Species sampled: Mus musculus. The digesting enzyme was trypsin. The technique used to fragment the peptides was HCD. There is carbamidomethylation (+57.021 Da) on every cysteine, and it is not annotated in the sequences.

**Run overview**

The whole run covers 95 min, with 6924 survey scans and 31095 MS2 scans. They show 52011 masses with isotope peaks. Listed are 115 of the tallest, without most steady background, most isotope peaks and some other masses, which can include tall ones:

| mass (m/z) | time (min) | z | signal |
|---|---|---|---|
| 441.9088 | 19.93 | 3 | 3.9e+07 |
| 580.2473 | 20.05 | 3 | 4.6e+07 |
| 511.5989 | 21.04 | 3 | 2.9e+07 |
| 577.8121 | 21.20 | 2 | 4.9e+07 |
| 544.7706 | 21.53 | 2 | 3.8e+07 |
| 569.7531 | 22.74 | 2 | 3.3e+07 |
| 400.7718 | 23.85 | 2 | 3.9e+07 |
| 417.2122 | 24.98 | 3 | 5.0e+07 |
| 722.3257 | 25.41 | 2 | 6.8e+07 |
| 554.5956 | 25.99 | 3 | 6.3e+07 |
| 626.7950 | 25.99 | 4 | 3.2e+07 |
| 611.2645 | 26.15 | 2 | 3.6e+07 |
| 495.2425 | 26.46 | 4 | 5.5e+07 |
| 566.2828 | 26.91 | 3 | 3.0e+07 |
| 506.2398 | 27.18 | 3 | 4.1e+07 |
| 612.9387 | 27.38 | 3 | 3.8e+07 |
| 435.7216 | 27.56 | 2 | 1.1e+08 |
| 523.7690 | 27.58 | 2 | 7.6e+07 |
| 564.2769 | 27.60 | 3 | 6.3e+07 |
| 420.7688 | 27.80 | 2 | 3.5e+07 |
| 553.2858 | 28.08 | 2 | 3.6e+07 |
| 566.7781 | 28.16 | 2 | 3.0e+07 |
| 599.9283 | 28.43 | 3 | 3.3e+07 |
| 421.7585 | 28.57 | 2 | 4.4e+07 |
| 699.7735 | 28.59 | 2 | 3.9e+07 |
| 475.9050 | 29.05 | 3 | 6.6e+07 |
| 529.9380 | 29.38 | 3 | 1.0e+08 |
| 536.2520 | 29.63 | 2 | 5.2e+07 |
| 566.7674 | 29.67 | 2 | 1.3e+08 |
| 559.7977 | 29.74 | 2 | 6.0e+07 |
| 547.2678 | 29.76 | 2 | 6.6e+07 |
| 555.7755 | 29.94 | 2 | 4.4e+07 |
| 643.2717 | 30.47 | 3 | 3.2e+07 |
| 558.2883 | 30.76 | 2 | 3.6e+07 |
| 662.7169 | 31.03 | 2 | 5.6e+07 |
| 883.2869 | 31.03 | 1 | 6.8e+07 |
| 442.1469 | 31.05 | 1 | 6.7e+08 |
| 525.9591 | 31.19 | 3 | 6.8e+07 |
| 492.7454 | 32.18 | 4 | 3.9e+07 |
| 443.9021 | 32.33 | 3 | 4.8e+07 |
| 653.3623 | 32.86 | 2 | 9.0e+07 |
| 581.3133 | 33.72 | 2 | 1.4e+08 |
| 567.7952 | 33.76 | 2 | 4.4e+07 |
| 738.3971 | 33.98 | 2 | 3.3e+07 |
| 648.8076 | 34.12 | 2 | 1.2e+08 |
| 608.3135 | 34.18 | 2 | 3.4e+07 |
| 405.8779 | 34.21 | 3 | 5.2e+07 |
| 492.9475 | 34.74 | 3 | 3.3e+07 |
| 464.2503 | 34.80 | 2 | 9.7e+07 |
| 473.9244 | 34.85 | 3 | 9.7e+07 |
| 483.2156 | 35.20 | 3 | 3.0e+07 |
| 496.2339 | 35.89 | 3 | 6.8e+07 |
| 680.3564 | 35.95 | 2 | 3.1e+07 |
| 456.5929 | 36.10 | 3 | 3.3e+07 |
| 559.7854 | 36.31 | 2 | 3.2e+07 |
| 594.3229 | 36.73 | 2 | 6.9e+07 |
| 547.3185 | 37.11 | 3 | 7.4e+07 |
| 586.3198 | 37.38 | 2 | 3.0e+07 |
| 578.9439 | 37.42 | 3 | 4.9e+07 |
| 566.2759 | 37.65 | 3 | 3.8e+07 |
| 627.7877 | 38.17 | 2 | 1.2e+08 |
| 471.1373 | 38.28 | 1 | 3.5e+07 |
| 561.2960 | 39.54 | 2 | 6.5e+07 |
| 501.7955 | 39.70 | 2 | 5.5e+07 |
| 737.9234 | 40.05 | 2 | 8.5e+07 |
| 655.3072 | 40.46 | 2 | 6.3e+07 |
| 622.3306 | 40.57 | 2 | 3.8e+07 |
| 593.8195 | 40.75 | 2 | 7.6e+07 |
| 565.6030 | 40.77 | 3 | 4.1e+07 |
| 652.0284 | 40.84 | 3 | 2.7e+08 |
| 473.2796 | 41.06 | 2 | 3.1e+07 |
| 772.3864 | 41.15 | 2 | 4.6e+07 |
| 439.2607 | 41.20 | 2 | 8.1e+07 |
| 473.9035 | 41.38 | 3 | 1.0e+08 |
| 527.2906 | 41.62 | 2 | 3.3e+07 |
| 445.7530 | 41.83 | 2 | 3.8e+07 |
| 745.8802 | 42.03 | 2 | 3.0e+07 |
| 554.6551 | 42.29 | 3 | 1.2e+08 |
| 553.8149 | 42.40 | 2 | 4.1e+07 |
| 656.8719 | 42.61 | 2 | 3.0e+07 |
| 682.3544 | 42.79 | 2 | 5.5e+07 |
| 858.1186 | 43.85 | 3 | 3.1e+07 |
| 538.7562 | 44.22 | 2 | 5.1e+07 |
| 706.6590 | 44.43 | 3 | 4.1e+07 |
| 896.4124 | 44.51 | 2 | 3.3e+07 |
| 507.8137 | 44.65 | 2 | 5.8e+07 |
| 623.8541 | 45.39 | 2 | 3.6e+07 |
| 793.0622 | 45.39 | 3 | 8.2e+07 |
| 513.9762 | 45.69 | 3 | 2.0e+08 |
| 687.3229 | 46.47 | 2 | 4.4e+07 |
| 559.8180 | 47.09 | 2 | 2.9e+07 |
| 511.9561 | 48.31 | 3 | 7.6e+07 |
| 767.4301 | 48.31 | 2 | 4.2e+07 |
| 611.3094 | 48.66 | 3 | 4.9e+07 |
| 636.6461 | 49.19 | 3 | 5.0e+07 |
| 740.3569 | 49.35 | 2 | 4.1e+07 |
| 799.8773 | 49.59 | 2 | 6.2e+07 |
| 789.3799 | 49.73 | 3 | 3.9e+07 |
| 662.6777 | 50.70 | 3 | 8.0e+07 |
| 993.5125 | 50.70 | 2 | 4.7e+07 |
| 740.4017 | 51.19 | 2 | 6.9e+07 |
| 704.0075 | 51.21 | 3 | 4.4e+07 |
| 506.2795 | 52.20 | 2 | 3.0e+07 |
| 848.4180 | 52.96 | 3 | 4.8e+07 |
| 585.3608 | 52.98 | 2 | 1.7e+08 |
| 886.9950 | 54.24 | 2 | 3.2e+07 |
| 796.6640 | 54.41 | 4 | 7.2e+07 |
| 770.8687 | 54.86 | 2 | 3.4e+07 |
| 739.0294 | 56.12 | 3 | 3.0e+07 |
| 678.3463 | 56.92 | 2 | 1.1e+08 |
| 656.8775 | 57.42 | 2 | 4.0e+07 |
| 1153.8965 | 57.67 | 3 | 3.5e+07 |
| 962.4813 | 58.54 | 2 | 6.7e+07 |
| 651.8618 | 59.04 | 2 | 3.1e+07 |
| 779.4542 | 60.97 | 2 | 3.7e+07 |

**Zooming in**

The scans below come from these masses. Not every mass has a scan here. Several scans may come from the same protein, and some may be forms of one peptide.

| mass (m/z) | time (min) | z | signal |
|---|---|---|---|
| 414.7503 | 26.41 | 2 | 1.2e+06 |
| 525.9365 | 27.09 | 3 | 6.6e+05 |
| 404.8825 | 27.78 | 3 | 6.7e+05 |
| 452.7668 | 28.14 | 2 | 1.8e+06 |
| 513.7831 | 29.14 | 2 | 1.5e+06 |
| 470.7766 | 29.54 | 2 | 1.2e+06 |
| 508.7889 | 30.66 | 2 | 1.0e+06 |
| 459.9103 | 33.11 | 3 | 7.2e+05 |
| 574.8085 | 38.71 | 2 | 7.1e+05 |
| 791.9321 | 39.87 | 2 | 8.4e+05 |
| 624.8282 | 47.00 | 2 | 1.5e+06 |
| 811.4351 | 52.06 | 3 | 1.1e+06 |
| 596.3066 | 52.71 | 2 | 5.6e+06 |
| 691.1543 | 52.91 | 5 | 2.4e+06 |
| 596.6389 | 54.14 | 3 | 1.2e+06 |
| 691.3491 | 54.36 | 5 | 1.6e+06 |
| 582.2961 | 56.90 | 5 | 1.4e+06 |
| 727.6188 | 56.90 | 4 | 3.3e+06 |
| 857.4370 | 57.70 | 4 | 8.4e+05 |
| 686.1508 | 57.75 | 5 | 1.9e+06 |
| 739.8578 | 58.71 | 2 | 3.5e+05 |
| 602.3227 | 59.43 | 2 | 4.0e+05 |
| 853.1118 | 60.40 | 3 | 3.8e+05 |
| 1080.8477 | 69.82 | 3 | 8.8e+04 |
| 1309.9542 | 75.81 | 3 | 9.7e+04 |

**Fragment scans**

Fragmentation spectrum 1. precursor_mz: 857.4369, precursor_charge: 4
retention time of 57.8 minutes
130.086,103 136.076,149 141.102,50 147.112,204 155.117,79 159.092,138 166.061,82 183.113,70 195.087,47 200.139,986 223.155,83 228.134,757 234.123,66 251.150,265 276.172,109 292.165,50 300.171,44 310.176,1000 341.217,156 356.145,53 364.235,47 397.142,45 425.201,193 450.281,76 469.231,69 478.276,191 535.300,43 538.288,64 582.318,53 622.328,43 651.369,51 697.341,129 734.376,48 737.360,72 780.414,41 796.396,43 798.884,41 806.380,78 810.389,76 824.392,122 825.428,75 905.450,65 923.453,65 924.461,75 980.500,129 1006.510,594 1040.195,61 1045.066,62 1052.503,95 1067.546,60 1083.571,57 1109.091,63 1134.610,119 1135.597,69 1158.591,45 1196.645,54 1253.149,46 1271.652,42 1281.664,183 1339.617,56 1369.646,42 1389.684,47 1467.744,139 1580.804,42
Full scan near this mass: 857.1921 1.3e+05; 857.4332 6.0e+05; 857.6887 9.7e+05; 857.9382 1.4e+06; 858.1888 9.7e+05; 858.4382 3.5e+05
Candidate: NIIHGSDSVESAEKEIHLWFKPEELIDYK, 99%
Peak assignments:
130.086	y1-NH3
136.076	imm(Y)
147.112	y1
159.092	imm(W)
195.087	int(HG)
200.139	a2
223.155	int(IH-CO)
228.134	b2
251.150	int(IH)
276.172	int(FK)
292.165	y2-H2O
300.171	int(LW)
310.176	y2
341.217	b3
356.145	int(PEE)
364.235	int(IIH)
425.201	y3
450.281	a4
469.231	int(PEEL)
478.276	b4
535.300	b5
538.288	y4
622.328	b6
651.369	y5
697.341	int(PEELID)
734.376	y11²⁺
737.360	b7
780.414	y6
796.396	a8
798.884	b15²⁺
806.380	b8-H2O
824.392	b8
905.450	b9-H2O
923.453	b9
924.461	b9 M+1
980.500	b18²⁺
1006.510	y8
1052.503	b10
1109.091	y17²⁺
1134.610	y9
1135.597	y18-H2O²⁺
1281.664	y10
1339.617	b13
1467.744	y11

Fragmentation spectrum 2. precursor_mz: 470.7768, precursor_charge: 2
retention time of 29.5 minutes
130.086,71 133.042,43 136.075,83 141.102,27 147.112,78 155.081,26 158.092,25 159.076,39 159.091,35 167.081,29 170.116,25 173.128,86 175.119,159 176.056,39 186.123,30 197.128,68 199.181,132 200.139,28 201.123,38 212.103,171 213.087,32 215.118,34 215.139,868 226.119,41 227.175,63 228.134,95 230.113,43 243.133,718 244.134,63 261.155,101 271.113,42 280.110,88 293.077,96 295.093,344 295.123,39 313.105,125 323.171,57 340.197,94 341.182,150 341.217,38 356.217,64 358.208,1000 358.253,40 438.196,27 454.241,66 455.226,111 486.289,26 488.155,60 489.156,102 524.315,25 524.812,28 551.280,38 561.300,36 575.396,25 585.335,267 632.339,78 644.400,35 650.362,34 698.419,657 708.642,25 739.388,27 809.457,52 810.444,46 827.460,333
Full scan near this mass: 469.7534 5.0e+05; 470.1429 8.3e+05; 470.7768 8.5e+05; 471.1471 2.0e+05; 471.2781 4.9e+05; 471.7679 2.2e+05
Candidate: LELAEPLR, 95%
Peak assignments:
158.092	y1-NH3
175.119	y1
215.139	a2
243.133	b2
356.217	b3
585.335	y5
698.419	y6
809.457	y7-H2O
827.460	y7

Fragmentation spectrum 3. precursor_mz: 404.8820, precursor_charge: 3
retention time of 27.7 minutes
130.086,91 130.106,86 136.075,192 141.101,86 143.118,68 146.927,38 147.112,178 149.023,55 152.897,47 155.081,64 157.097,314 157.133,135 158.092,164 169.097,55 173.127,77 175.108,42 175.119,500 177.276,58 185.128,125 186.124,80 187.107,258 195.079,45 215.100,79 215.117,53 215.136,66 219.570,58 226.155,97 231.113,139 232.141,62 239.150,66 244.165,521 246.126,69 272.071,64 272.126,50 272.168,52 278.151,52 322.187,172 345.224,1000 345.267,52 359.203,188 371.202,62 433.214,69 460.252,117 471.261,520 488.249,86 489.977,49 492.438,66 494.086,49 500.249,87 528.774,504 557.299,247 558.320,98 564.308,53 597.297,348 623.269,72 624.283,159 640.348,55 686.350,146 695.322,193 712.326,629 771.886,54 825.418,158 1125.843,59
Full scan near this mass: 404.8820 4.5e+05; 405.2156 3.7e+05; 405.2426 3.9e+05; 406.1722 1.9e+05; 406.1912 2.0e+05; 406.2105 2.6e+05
Candidate: GVDVREPDIGR, 99%
Peak assignments:
157.097	b2
158.092	y1-NH3
175.119	y1
215.117	y2-NH3
232.141	y2
272.126	b3
345.224	y3
371.202	int(DVR)
460.252	y4
471.261	y8²⁺
500.249	int(DVRE)
528.774	y9²⁺
557.299	y5
686.350	y6
825.418	y7-NH3

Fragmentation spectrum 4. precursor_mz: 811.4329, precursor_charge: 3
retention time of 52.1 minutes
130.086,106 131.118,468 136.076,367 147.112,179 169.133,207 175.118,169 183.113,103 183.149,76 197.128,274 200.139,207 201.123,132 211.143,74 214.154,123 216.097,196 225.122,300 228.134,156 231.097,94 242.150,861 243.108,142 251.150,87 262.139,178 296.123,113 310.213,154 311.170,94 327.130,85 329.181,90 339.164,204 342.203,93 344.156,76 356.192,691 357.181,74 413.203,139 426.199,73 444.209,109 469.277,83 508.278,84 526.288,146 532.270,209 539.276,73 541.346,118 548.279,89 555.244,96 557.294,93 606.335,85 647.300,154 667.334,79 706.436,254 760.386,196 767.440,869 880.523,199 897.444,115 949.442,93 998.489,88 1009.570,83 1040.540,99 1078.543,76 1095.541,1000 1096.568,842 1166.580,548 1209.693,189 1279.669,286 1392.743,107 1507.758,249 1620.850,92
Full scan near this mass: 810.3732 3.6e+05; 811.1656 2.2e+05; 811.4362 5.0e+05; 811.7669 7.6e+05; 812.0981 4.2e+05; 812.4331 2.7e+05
Candidate: IQNLQSQIDLLAPTHLDNGVDK, 99%
Peak assignments:
130.086	y1-NH3
147.112	y1
200.139	int(NL-CO)
214.154	a2
216.097	int(QS)
225.122	b2-NH3
228.134	int(NL)
242.150	b2
243.108	int(QN)
251.150	int(HL)
262.139	y2
311.170	int(LQS-H2O)
329.181	int(LQS)
339.164	b3-NH3
342.203	int(IDL)
344.156	int(QSQ)
356.192	b3
444.209	int(SQID)
469.277	b4
532.270	y5
539.276	y10-H2O²⁺
548.279	y10²⁺
647.300	y6
667.334	b6-NH3
760.386	y7
897.444	y8
998.489	y9
1040.540	b9
1095.541	y10
1166.580	y11
1279.669	y12
1392.743	y13
1507.758	y14
1620.850	y15

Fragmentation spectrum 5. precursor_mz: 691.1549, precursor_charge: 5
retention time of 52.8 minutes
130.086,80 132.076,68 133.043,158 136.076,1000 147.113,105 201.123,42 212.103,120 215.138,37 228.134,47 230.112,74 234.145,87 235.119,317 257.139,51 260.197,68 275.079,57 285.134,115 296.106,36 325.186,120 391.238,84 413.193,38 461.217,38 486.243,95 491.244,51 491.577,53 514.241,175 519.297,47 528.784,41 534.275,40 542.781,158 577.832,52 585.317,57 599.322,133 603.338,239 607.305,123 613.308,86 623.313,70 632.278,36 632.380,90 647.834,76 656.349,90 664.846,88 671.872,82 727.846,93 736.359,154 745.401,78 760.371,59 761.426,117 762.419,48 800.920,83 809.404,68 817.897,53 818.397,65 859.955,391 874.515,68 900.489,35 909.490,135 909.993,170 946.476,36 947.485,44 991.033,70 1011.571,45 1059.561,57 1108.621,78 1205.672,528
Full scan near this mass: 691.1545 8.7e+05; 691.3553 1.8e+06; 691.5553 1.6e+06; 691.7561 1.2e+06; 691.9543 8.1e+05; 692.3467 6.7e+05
Candidate: HPPENGKPNILNCYVTQFHPPHIEIQMLK, 99%
Peak assignments:
130.086	y1-NH3
133.043	imm(C(cam))
136.076	imm(Y)
147.113	y1
201.123	int(VT)
212.103	int(PN)
228.134	int(NI)
230.112	int(TQ)
235.119	b2
257.139	int(FH-CO)
260.197	y2
275.079	int(NC)
285.134	int(FH)
325.186	int(PNI)
391.238	y3
413.193	int(QFH)
461.217	b4
486.243	b9²⁺
491.244	b13³⁺
491.577	b13³⁺ M+1
514.241	int(TQFH)
519.297	y4
534.275	b10-NH3²⁺
542.781	b10²⁺
599.322	b11²⁺
603.338	y10²⁺
623.313	int(PPENGK)
632.278	b6
632.380	y5
647.834	b12-NH3²⁺
656.349	b12²⁺
671.872	y11²⁺
727.846	b13-NH3²⁺
736.359	b13²⁺
745.401	y12²⁺
760.371	b7
761.426	y6
800.920	y13-NH3²⁺
817.897	b14²⁺
818.397	b14²⁺ M+1
859.955	y14²⁺
874.515	y7
900.489	y15-H2O²⁺
909.490	y15²⁺
909.993	y15²⁺ M+1
991.033	y16²⁺
1011.571	y8
1108.621	y9
1205.672	y10

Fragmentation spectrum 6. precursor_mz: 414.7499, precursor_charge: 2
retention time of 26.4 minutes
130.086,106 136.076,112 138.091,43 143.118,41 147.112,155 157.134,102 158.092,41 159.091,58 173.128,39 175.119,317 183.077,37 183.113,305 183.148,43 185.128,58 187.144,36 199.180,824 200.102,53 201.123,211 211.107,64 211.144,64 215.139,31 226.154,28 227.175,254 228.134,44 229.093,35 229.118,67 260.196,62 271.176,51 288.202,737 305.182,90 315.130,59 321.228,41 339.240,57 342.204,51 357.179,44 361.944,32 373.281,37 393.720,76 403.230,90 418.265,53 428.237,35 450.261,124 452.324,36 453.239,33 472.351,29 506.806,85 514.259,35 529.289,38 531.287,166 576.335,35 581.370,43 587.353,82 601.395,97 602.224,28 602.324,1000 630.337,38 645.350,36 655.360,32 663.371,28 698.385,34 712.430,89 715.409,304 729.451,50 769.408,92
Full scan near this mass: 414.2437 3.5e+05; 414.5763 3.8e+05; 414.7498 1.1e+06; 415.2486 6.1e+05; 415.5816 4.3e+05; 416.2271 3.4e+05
Candidate: LLAQDIR, 99%
Peak assignments:
157.134	int(LA-CO)
158.092	y1-NH3
175.119	y1
185.128	int(LA)
199.180	a2
200.102	int(AQ)
201.123	int(DI-CO)
227.175	b2
229.118	int(DI)
271.176	y2-NH3
288.202	y2
315.130	int(AQD)
357.179	int(QDI)
403.230	y3
514.259	y4-NH3
531.287	y4
602.324	y5
698.385	y6-NH3
715.409	y6

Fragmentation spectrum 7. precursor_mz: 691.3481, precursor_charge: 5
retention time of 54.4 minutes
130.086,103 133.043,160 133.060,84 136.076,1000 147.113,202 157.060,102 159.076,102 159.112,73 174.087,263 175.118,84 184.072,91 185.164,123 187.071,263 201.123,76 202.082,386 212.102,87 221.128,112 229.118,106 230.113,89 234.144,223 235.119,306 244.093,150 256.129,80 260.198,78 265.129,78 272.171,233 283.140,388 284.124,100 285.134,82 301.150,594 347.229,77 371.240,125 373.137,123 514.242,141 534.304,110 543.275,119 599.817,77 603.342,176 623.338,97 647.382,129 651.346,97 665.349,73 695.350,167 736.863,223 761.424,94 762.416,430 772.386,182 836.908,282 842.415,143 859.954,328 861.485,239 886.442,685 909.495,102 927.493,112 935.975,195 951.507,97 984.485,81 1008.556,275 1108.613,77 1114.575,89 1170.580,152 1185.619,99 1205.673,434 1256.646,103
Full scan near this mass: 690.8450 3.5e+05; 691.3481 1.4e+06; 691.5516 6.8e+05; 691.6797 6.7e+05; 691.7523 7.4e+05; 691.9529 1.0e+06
Against scan 5, the neutral mass is about 0.97 Da heavier. Shared peaks include scan 5's y1, y2, y6, y9, y10, y10²⁺, y14²⁺ and y15²⁺. Shifted by that mass, divided by the ion's charge: that scan's b10²⁺ to 543.275, b11²⁺ to 599.817.
Candidate: HPPEN[+0.9840]GKPNILNCYVTQFHPPHIEIQMLK, 70% / HPPENGKPN[+0.9840]ILNCYVTQFHPPHIEIQMLK, 10% / none of these, 20%
The peaks do not settle the modification site.
Peak assignments under the best match:
130.086	y1-NH3
133.043	imm(C(cam))
136.076	imm(Y)
147.113	y1
235.119	b2
260.198	y2
301.150	int(N[+0.9840]GK)
514.242	int(TQFH)
543.275	b10²⁺
599.817	b11²⁺
603.342	y10²⁺
736.863	b13²⁺
761.424	y6
859.954	y14²⁺
909.495	y15²⁺
1108.613	y9
1205.673	y10

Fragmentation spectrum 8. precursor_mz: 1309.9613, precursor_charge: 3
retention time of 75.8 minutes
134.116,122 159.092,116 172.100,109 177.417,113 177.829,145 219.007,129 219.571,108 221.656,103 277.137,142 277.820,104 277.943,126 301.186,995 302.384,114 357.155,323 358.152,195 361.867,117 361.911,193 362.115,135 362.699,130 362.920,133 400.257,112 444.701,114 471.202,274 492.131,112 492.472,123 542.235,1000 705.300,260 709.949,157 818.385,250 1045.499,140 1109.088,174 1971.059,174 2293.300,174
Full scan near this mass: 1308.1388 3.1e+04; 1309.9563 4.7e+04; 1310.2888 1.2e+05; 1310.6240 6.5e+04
Candidate: none found

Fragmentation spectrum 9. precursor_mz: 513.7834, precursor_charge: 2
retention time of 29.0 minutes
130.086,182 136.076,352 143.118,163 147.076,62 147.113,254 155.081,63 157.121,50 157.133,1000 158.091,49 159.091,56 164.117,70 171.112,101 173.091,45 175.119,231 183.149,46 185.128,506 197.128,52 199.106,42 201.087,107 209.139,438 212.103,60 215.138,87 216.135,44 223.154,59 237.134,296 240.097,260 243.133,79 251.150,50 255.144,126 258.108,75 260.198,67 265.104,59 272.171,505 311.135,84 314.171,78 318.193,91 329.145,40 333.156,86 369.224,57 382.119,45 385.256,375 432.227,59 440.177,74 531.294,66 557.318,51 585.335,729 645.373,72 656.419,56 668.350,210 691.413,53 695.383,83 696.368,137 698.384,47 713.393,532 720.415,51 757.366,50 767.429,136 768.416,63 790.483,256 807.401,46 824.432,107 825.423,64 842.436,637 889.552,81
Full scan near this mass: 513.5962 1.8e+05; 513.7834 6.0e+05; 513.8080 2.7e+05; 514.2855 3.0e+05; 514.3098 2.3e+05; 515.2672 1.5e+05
Candidate: ALEQAELPR, 99%
Peak assignments:
157.133	a2
158.091	y1-NH3
173.091	int(AE-CO)
175.119	y1
185.128	b2
201.087	int(AE)
215.138	int(LE-CO)
240.097	int(EQ-H2O)
243.133	int(LE)
255.144	y2-NH3
258.108	int(EQ)
272.171	y2
311.135	int(EQA-H2O)
314.171	b3
329.145	int(EQA)
385.256	y3
585.335	y5
695.383	y6-H2O
696.368	y6-NH3
713.393	y6
824.432	y7-H2O
842.436	y7

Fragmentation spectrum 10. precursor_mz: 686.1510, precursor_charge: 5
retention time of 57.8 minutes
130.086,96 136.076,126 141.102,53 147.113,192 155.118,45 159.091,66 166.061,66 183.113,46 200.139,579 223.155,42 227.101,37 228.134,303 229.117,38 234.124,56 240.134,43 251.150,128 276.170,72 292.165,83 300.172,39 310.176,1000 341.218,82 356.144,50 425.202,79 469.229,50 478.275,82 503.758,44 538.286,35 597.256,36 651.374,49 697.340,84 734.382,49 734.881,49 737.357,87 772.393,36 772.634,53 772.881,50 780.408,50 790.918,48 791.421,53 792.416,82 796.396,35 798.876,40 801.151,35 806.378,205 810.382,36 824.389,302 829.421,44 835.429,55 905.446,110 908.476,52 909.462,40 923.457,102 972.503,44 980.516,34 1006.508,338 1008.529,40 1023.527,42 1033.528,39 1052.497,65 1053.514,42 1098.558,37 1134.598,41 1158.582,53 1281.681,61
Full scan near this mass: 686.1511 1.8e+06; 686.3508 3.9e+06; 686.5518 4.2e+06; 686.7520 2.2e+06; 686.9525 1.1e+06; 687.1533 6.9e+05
Same neutral mass as scan 1, at another charge and at about the same time. Recurring here: that scan's y3, y4, y5, y6, y8, y9, y10 and y11²⁺.
Candidate: NIIHGSDSVESAEKEIHLWFKPEELIDYK, 99%
Peak assignments:
130.086	y1-NH3
136.076	imm(Y)
147.113	y1
159.091	imm(W)
200.139	a2
223.155	int(IH-CO)
227.101	int(PE)
228.134	b2
229.117	int(VE)
251.150	int(IH)
276.170	int(FK)
292.165	y2-H2O
300.172	int(LW)
310.176	y2
341.218	b3
356.144	int(PEE)
425.202	y3
469.229	int(PEEL)
478.275	b4
503.758	y8²⁺
538.286	y4
651.374	y5
697.340	int(PEELID)
734.382	y11²⁺
734.881	y11²⁺ M+1
737.357	b7
780.408	y6
790.918	y12²⁺
791.421	y12²⁺ M+1
792.416	y19³⁺
796.396	a8
798.876	b15²⁺
806.378	b8-H2O
824.389	b8
835.429	y20³⁺
905.446	b9-H2O
909.462	y7
923.457	b9
980.516	y15²⁺
1006.508	y8
1052.497	b10
1134.598	y9
1281.681	y10

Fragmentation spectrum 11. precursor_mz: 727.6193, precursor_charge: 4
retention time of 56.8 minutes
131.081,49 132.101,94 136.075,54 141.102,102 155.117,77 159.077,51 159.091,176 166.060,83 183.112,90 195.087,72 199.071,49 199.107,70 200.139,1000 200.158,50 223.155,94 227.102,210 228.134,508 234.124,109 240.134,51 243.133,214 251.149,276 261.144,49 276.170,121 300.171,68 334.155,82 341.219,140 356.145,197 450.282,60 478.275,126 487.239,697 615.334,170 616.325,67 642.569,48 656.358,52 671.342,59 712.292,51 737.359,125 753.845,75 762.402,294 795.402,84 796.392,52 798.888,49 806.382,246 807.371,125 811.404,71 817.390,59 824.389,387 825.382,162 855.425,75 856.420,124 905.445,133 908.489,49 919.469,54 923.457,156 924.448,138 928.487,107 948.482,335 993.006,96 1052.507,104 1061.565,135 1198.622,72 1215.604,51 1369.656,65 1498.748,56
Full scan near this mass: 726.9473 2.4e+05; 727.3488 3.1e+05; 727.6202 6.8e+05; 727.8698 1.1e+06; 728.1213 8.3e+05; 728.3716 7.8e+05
Compared with scan 1, this peptide measures about 519.27 Da lighter. Shared peaks include that scan's b2, b3, b4, b7, b8, b9, b10 and b15²⁺. Moved by the same mass: that scan's y5 to 132.101 (y1 here), y6 to 261.144 (y2 here), y8 to 487.239 (y4 here), y9 to 615.334 (y5 here), y10 to 762.402 (y6 here).
Candidate: NIIHGSDSVESAEKEIHLWFKPEEL, 99%
Peak assignments:
131.081	int(SA-CO)
132.101	y1
159.077	int(SA)
159.091	imm(W)
195.087	int(HG)
199.107	int(PE-CO)
200.139	a2
223.155	int(IH-CO)
227.102	int(PE)
228.134	b2
243.133	y2-H2O
251.149	int(IH)
261.144	y2
276.170	int(FK)
300.171	int(LW)
334.155	int(WF)
341.219	b3
356.145	int(PEE)
450.282	a4
478.275	b4
487.239	y4
615.334	y5
642.569	y22⁴⁺
656.358	y10²⁺
737.359	b7
762.402	y6
796.392	a8
798.888	b15²⁺
806.382	b8-H2O
807.371	b8-NH3
824.389	b8
855.425	b16²⁺
856.420	y22³⁺
905.445	b9-H2O
919.469	y15-H2O²⁺
923.457	b9
928.487	y15²⁺
948.482	y7
993.006	y16²⁺
1052.507	b10
1061.565	y8
1198.622	y9
1215.604	y21²⁺

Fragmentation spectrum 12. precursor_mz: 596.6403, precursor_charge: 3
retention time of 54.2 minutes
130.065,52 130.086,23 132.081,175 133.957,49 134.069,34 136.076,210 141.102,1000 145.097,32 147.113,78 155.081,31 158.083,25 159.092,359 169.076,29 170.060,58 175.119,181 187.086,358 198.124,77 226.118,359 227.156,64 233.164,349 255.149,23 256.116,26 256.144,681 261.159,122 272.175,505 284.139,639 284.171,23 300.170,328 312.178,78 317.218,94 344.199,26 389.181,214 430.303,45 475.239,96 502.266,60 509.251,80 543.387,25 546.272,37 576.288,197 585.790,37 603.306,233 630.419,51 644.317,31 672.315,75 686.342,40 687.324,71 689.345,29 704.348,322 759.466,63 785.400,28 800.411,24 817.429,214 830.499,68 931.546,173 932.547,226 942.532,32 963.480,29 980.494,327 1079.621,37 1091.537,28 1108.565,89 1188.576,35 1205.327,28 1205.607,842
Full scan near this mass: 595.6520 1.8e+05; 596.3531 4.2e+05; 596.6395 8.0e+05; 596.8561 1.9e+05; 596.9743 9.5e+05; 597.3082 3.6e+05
Candidate: LWPWPQYIQTYHR, 98%
Peak assignments:
136.076	imm(Y)
159.092	imm(W)
175.119	y1
198.124	int(PQ-CO)
226.118	int(PQ)
256.144	int(WP-CO)
272.175	a2
284.139	int(WP)
300.170	b2
312.178	y2
389.181	int(PQY)
475.239	y3
502.266	int(PQYI)
509.251	int(PWPQ)
576.288	y4
603.306	y9²⁺
672.315	int(PWPQY)
686.342	y5-H2O
687.324	y5-NH3
704.348	y5
785.400	int(PWPQYI)
800.411	y6-NH3
817.429	y6
980.494	y7
1188.576	y9-NH3
1205.607	y9

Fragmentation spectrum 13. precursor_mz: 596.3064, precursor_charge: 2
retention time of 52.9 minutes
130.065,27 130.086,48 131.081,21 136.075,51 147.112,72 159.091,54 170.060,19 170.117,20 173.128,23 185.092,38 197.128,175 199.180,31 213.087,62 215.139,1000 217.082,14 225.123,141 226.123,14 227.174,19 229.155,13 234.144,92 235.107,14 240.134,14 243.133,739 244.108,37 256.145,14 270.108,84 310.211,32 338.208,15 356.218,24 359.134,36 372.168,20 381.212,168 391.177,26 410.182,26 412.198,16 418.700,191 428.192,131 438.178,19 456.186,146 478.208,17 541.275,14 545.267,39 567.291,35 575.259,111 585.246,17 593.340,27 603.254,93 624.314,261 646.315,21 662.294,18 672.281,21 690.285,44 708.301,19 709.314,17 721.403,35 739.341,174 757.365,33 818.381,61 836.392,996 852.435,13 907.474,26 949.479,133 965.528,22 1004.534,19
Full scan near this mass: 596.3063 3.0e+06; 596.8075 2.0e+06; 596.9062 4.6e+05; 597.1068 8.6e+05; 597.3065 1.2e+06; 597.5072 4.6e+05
Candidate: ELLM[+15.9949]DKEAAR, 60% / none of these, 40%
Peak assignments:
199.180	int(LL-CO)
215.139	a2
225.123	b2-H2O
227.174	int(LL)
243.133	b2
338.208	b3-H2O
356.218	b3
410.182	y7-NH3²⁺
418.700	y7²⁺
818.381	y7-H2O
836.392	y7
949.479	y8

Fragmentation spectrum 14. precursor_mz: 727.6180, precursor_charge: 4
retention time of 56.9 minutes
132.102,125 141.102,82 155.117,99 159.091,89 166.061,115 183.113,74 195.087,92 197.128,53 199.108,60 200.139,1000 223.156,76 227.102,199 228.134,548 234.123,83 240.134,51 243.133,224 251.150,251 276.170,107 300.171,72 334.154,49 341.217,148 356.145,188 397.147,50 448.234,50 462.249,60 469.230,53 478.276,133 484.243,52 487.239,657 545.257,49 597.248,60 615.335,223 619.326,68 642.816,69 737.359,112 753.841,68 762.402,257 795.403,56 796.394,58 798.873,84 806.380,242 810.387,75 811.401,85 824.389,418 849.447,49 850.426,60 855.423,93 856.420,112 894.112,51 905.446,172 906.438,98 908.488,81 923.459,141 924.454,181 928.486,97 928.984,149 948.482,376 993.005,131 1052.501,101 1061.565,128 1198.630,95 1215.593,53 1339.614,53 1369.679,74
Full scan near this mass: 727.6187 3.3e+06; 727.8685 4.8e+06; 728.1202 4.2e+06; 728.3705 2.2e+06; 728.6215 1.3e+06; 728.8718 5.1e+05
Same precursor as scan 11 and at about the same time. Recurring here: scan 11's y6, y7, y8, y9, y15²⁺, y16²⁺, y21²⁺ and y22³⁺.
Candidate: NIIHGSDSVESAEKEIHLWFKPEEL, 99%
Peak assignments:
132.102	y1
159.091	imm(W)
195.087	int(HG)
199.108	int(PE-CO)
200.139	a2
223.156	int(IH-CO)
227.102	int(PE)
228.134	b2
243.133	y2-H2O
251.150	int(IH)
276.170	int(FK)
300.171	int(LW)
334.154	int(WF)
341.217	b3
356.145	int(PEE)
397.147	int(HGSD)
462.249	int(WFK)
469.230	y4-H2O
478.276	b4
484.243	int(KPEE)
487.239	y4
615.335	y5
619.326	y15³⁺
737.359	b7
762.402	y6
796.394	a8
798.873	b15²⁺
806.380	b8-H2O
824.389	b8
849.447	y13²⁺
855.423	b16²⁺
856.420	y22³⁺
894.112	y23³⁺
905.446	b9-H2O
906.438	b9-NH3
923.459	b9
928.486	y15²⁺
928.984	y15²⁺ M+1
948.482	y7
993.005	y16²⁺
1052.501	b10
1061.565	y8
1198.630	y9
1215.593	y21²⁺
1339.614	b13

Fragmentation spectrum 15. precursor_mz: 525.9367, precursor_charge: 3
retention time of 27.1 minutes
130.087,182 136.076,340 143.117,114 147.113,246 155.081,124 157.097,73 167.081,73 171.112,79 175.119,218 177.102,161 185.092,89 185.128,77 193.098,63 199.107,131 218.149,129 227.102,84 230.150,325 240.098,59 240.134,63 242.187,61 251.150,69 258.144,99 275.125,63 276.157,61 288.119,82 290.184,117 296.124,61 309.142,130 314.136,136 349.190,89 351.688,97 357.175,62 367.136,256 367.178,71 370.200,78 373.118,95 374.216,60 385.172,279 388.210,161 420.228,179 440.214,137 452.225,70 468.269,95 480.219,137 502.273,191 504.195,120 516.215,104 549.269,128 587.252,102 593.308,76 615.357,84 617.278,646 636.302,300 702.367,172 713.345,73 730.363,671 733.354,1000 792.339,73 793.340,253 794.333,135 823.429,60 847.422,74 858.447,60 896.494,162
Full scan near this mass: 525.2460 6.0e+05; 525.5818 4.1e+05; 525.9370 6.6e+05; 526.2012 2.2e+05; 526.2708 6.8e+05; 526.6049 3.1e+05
Candidate: LHHNDIIPSEAMAK, 99%
Peak assignments:
130.087	y1-NH3
147.113	y1
157.097	int(PS-CO)
167.081	int(PS-H2O)
185.092	int(PS)
218.149	y2
251.150	b2
275.125	int(HH)
288.119	int(SEA)
296.124	int(PSE-H2O)
309.142	b5²⁺
314.136	int(PSE)
349.190	y3
357.175	b6-NH3²⁺
367.136	int(HND)
367.178	y7²⁺
370.200	b3-H2O
385.172	int(PSEA)
388.210	b3
420.228	y4
480.219	int(HNDI)
504.195	int(HHND)
516.215	int(PSEAM)
549.269	y5
587.252	int(PSEAMA)
617.278	b5
636.302	y6
702.367	a6
730.363	b6
733.354	y7

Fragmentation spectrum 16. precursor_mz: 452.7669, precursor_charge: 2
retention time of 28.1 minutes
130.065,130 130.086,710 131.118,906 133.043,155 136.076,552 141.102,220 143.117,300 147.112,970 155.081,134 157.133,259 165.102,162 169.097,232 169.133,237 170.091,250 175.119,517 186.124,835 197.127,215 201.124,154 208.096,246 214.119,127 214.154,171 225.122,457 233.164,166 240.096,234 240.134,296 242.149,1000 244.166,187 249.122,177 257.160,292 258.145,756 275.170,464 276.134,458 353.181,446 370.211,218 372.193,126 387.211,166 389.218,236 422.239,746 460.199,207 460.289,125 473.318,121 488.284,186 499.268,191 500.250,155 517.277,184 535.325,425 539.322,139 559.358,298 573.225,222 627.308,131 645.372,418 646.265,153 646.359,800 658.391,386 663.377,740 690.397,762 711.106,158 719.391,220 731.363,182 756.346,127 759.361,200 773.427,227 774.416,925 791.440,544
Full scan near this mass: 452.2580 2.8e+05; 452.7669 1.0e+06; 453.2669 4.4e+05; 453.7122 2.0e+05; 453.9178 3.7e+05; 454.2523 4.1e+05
Candidate: IQQLFQK, 99%
Peak assignments:
130.086	y1-NH3
147.112	y1
214.154	a2
225.122	b2-NH3
242.149	b2
257.160	y2-H2O
258.145	y2-NH3
275.170	y2
276.134	int(FQ)
353.181	b3-NH3
370.211	b3
389.218	int(QLF)
422.239	y3
517.277	int(QQLF)
535.325	y4
646.359	y5-NH3
663.377	y5
774.416	y6-NH3
791.440	y6

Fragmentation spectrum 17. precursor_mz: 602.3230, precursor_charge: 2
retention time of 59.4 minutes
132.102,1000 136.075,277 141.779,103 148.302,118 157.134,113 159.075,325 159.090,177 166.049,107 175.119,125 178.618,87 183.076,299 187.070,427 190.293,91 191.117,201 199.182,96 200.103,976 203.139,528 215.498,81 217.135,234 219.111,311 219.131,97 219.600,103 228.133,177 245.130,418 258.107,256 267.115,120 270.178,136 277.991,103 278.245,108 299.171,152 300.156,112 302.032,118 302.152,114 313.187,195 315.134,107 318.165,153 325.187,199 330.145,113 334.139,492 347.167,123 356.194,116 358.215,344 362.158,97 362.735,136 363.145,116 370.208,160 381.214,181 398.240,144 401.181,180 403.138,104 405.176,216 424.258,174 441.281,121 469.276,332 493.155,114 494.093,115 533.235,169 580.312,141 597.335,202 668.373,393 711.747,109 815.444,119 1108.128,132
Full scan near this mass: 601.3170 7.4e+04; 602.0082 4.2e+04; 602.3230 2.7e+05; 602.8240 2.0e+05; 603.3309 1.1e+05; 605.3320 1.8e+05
Candidate: AQLGVQAFADAL, 99%
Peak assignments:
132.102	y1
183.076	b2-NH3
200.103	b2
203.139	y2
258.107	int(ADA)
299.171	int(QLG)
300.156	y3-H2O
313.187	b3
318.165	y3
334.139	int(FAD)
356.194	int(GVQA)
370.208	b4
398.240	int(QLGV)
405.176	int(AFAD)
441.281	a5
469.276	b5
580.312	b6-NH3
597.335	b6
668.373	b7
815.444	b8

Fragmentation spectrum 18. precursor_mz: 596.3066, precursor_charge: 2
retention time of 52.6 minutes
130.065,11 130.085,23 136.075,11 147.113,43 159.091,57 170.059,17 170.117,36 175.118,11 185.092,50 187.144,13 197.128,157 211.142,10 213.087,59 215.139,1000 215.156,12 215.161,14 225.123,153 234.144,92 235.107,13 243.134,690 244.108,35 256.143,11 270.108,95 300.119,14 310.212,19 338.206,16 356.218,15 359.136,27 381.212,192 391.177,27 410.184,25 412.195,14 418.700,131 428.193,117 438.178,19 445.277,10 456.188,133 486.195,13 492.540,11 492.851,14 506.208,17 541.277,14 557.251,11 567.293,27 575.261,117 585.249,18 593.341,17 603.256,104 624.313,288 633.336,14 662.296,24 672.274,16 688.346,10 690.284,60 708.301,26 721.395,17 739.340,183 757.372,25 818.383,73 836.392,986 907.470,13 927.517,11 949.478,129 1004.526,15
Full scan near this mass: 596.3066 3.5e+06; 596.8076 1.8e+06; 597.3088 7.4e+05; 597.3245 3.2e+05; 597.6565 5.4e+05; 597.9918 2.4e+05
Candidate: ELLM[+15.9949]DKEAAR, 75% / none of these, 25%
Peak assignments:
175.118	y1
215.139	a2
225.123	b2-H2O
243.134	b2
338.206	b3-H2O
356.218	b3
410.184	y7-NH3²⁺
418.700	y7²⁺
818.383	y7-H2O
836.392	y7
949.478	y8

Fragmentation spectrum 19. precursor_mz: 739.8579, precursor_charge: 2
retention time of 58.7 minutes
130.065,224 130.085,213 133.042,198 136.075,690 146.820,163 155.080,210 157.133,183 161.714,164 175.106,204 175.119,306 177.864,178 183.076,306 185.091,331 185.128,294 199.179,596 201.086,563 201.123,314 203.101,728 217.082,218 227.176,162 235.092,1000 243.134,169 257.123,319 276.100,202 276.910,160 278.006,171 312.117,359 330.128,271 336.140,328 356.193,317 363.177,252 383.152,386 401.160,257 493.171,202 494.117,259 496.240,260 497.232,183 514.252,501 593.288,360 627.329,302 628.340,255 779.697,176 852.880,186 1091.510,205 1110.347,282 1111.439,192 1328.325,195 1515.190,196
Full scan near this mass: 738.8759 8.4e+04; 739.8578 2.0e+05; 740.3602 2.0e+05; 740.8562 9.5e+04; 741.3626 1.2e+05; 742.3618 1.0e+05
Candidate: EAEALLQSMGLTTD, 99%
Peak assignments:
183.076	b2-H2O
201.086	b2
217.082	y2-H2O
235.092	y2
276.100	int(SMG)
312.117	b3-H2O
330.128	b3
336.140	y3
383.152	b4-H2O
401.160	b4
496.240	b5-H2O
514.252	b5
627.329	b6

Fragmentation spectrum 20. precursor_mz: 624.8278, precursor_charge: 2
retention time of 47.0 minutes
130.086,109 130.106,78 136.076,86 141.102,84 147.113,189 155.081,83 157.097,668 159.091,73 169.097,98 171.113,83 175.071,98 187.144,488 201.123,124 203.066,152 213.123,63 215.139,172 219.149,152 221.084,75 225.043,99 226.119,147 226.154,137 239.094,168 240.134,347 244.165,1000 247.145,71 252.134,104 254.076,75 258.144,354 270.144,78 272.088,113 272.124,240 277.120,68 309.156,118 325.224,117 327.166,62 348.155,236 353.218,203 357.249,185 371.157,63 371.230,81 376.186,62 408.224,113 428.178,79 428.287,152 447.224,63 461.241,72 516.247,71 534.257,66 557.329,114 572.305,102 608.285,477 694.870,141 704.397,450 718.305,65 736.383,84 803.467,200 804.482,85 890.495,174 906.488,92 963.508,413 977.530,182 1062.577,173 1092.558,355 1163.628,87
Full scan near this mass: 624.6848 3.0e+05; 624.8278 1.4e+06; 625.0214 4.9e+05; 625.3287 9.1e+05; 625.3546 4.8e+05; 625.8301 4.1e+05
Candidate: GVDSSVFEALPK, 99%
Peak assignments:
130.086	y1-NH3
147.113	y1
157.097	b2
226.154	y2-H2O
244.165	y2
272.124	b3
348.155	int(FEA)
357.249	y3
376.186	int(VFE)
428.178	b5-H2O
428.287	y4
447.224	int(VFEA)
461.241	int(FEAL)
557.329	y5
704.397	y6
803.467	y7
890.495	y8
977.530	y9
1092.558	y10

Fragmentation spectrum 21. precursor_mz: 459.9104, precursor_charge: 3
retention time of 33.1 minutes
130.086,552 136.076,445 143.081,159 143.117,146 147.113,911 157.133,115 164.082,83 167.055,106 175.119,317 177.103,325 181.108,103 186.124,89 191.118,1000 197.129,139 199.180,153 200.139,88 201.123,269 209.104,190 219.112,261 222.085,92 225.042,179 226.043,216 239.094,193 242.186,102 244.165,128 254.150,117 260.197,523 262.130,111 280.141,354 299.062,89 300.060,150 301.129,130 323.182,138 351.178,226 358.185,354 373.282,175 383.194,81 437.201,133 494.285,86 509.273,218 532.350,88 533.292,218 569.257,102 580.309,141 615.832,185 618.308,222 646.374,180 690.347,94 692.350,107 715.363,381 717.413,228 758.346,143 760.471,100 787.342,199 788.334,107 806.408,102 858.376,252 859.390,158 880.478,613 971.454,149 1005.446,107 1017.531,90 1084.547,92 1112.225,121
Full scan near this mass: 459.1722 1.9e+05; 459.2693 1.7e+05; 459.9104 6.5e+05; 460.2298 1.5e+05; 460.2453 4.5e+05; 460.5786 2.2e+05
Candidate: FAAAHYNTEILK, 99%
Peak assignments:
130.086	y1-NH3
136.076	imm(Y)
143.081	int(AA)
147.113	y1
181.108	int(AH-CO)
191.118	a2
209.104	int(AH)
219.112	b2
242.186	y2-H2O
260.197	y2
280.141	int(AAH)
301.129	int(HY)
351.178	int(AAAH)
373.282	y3
509.273	y8²⁺
580.309	y10²⁺
615.832	y11²⁺
717.413	y6
880.478	y7
1005.446	b9
1017.531	y8

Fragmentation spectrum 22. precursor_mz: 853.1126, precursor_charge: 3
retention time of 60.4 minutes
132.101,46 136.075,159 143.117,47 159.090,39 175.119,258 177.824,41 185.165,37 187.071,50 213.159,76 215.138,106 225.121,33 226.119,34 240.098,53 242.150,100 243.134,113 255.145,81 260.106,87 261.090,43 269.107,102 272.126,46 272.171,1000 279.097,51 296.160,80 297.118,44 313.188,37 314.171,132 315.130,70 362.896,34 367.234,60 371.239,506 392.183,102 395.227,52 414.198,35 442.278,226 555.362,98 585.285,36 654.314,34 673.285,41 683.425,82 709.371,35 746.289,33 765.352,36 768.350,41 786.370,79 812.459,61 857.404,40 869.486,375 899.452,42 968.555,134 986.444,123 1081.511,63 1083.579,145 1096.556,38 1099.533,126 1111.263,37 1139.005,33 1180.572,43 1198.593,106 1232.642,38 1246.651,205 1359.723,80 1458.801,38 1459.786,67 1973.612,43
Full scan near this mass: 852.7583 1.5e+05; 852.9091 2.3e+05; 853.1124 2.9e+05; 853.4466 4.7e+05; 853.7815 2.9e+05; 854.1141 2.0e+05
Candidate: EIAVGDSEGQIVIYDVGEQIAVPR, 99%
Peak assignments:
136.075	imm(Y)
175.119	y1
185.165	int(IV-CO)
187.071	int(EG)
213.159	int(IV)
215.138	a2
225.121	b2-H2O
242.150	int(QI)
243.134	b2
255.145	y2-NH3
272.126	int(VGD)
272.171	y2
279.097	int(YD)
296.160	b3-H2O
297.118	int(EGQ-H2O)
313.188	int(QIA)
314.171	b3
315.130	int(EGQ)
371.239	y3
392.183	int(IYD)
395.227	b4-H2O
414.198	int(VGEQ)
442.278	y4
555.362	y5
585.285	b6
654.314	b7-H2O
683.425	y6
812.459	y7
869.486	y8
968.555	y9
986.444	b10
1081.511	b11-H2O
1083.579	y10
1099.533	b11
1180.572	b12-H2O
1198.593	b12
1246.651	y11
1359.723	y12
1458.801	y13

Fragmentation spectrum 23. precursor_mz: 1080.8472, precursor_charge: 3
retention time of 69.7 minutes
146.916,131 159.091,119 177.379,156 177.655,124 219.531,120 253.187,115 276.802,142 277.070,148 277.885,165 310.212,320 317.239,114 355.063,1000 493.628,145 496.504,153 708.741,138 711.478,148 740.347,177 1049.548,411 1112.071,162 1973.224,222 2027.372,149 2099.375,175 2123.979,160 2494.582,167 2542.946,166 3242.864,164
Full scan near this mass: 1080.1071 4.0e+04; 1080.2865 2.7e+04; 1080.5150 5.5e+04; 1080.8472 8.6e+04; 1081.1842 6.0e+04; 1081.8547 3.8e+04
Candidate: unknown

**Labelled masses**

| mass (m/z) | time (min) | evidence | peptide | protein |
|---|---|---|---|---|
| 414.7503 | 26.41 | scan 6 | LLAQDIR | Ephx1 |
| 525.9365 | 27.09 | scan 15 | LHHNDIIPSEAMAK | Oaf |
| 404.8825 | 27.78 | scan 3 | GVDVREPDIGR | Mrc2 |
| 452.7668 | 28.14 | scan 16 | IQQLFQK | Angptl4 |
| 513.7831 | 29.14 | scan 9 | ALEQAELPR | Oaf |
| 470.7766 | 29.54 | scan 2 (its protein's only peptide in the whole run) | LELAEPLR | Ptpdc1 (rests on one peptide) |
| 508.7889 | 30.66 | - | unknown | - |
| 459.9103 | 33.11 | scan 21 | FAAAHYNTEILK | Vegfc |
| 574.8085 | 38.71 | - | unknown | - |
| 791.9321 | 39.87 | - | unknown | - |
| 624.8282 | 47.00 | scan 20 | GVDSSVFEALPK | Oaf |
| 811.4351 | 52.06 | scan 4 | IQNLQSQIDLLAPTHLDNGVDK | Angptl4 |
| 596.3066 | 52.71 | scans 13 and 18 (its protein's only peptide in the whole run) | ELLM[+15.9949]DKEAAR (uncertain) | Stab2, if the peptide is right (rests on one peptide) |
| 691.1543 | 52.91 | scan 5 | HPPENGKPNILNCYVTQFHPPHIEIQMLK | B2m |
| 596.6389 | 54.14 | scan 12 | LWPWPQYIQTYHR | Hexa |
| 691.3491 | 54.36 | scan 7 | HPPEN[+0.9840]GKPNILNCYVTQFHPPHIEIQMLK (uncertain) | B2m, if the peptide is right |
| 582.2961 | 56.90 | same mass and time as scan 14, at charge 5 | NIIHGSDSVESAEKEIHLWFKPEEL | Nme2 |
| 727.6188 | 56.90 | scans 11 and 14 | NIIHGSDSVESAEKEIHLWFKPEEL | Nme2 |
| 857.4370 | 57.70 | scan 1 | NIIHGSDSVESAEKEIHLWFKPEELIDYK | Nme2 |
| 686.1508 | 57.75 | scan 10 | NIIHGSDSVESAEKEIHLWFKPEELIDYK | Nme2 |
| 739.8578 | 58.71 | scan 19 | EAEALLQSMGLTTD | Dync1i2 |
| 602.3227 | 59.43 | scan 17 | AQLGVQAFADAL | Cct6a |
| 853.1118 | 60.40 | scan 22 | EIAVGDSEGQIVIYDVGEQIAVPR | Dync1i2 |
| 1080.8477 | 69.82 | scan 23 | unknown | - |
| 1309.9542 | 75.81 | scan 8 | unknown | - |

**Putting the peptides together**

- Scans 1, 10, 11 and 14: 2 peptides of Nucleoside diphosphate kinase B (Nme2, Q01768). These scans cover residues 115-143 of its 152 residues.
- Scans 4 and 16: 2 peptides of Angiopoietin-related protein 4 (Angptl4, Q9Z1P8). These scans cover residues 120-126 and 141-162 of its 410 residues.
- Scans 9, 15 and 20: 3 peptides of Out at first protein homolog (Oaf, Q8QZR4). These scans cover residues 118-131 and 195-215 of its 282 residues.
- Scans 19 and 22: 2 peptides of Cytoplasmic dynein 1 intermediate chain 2 (Dync1i2, O88487). These scans cover residues 59-72 and 558-581 of its 612 residues.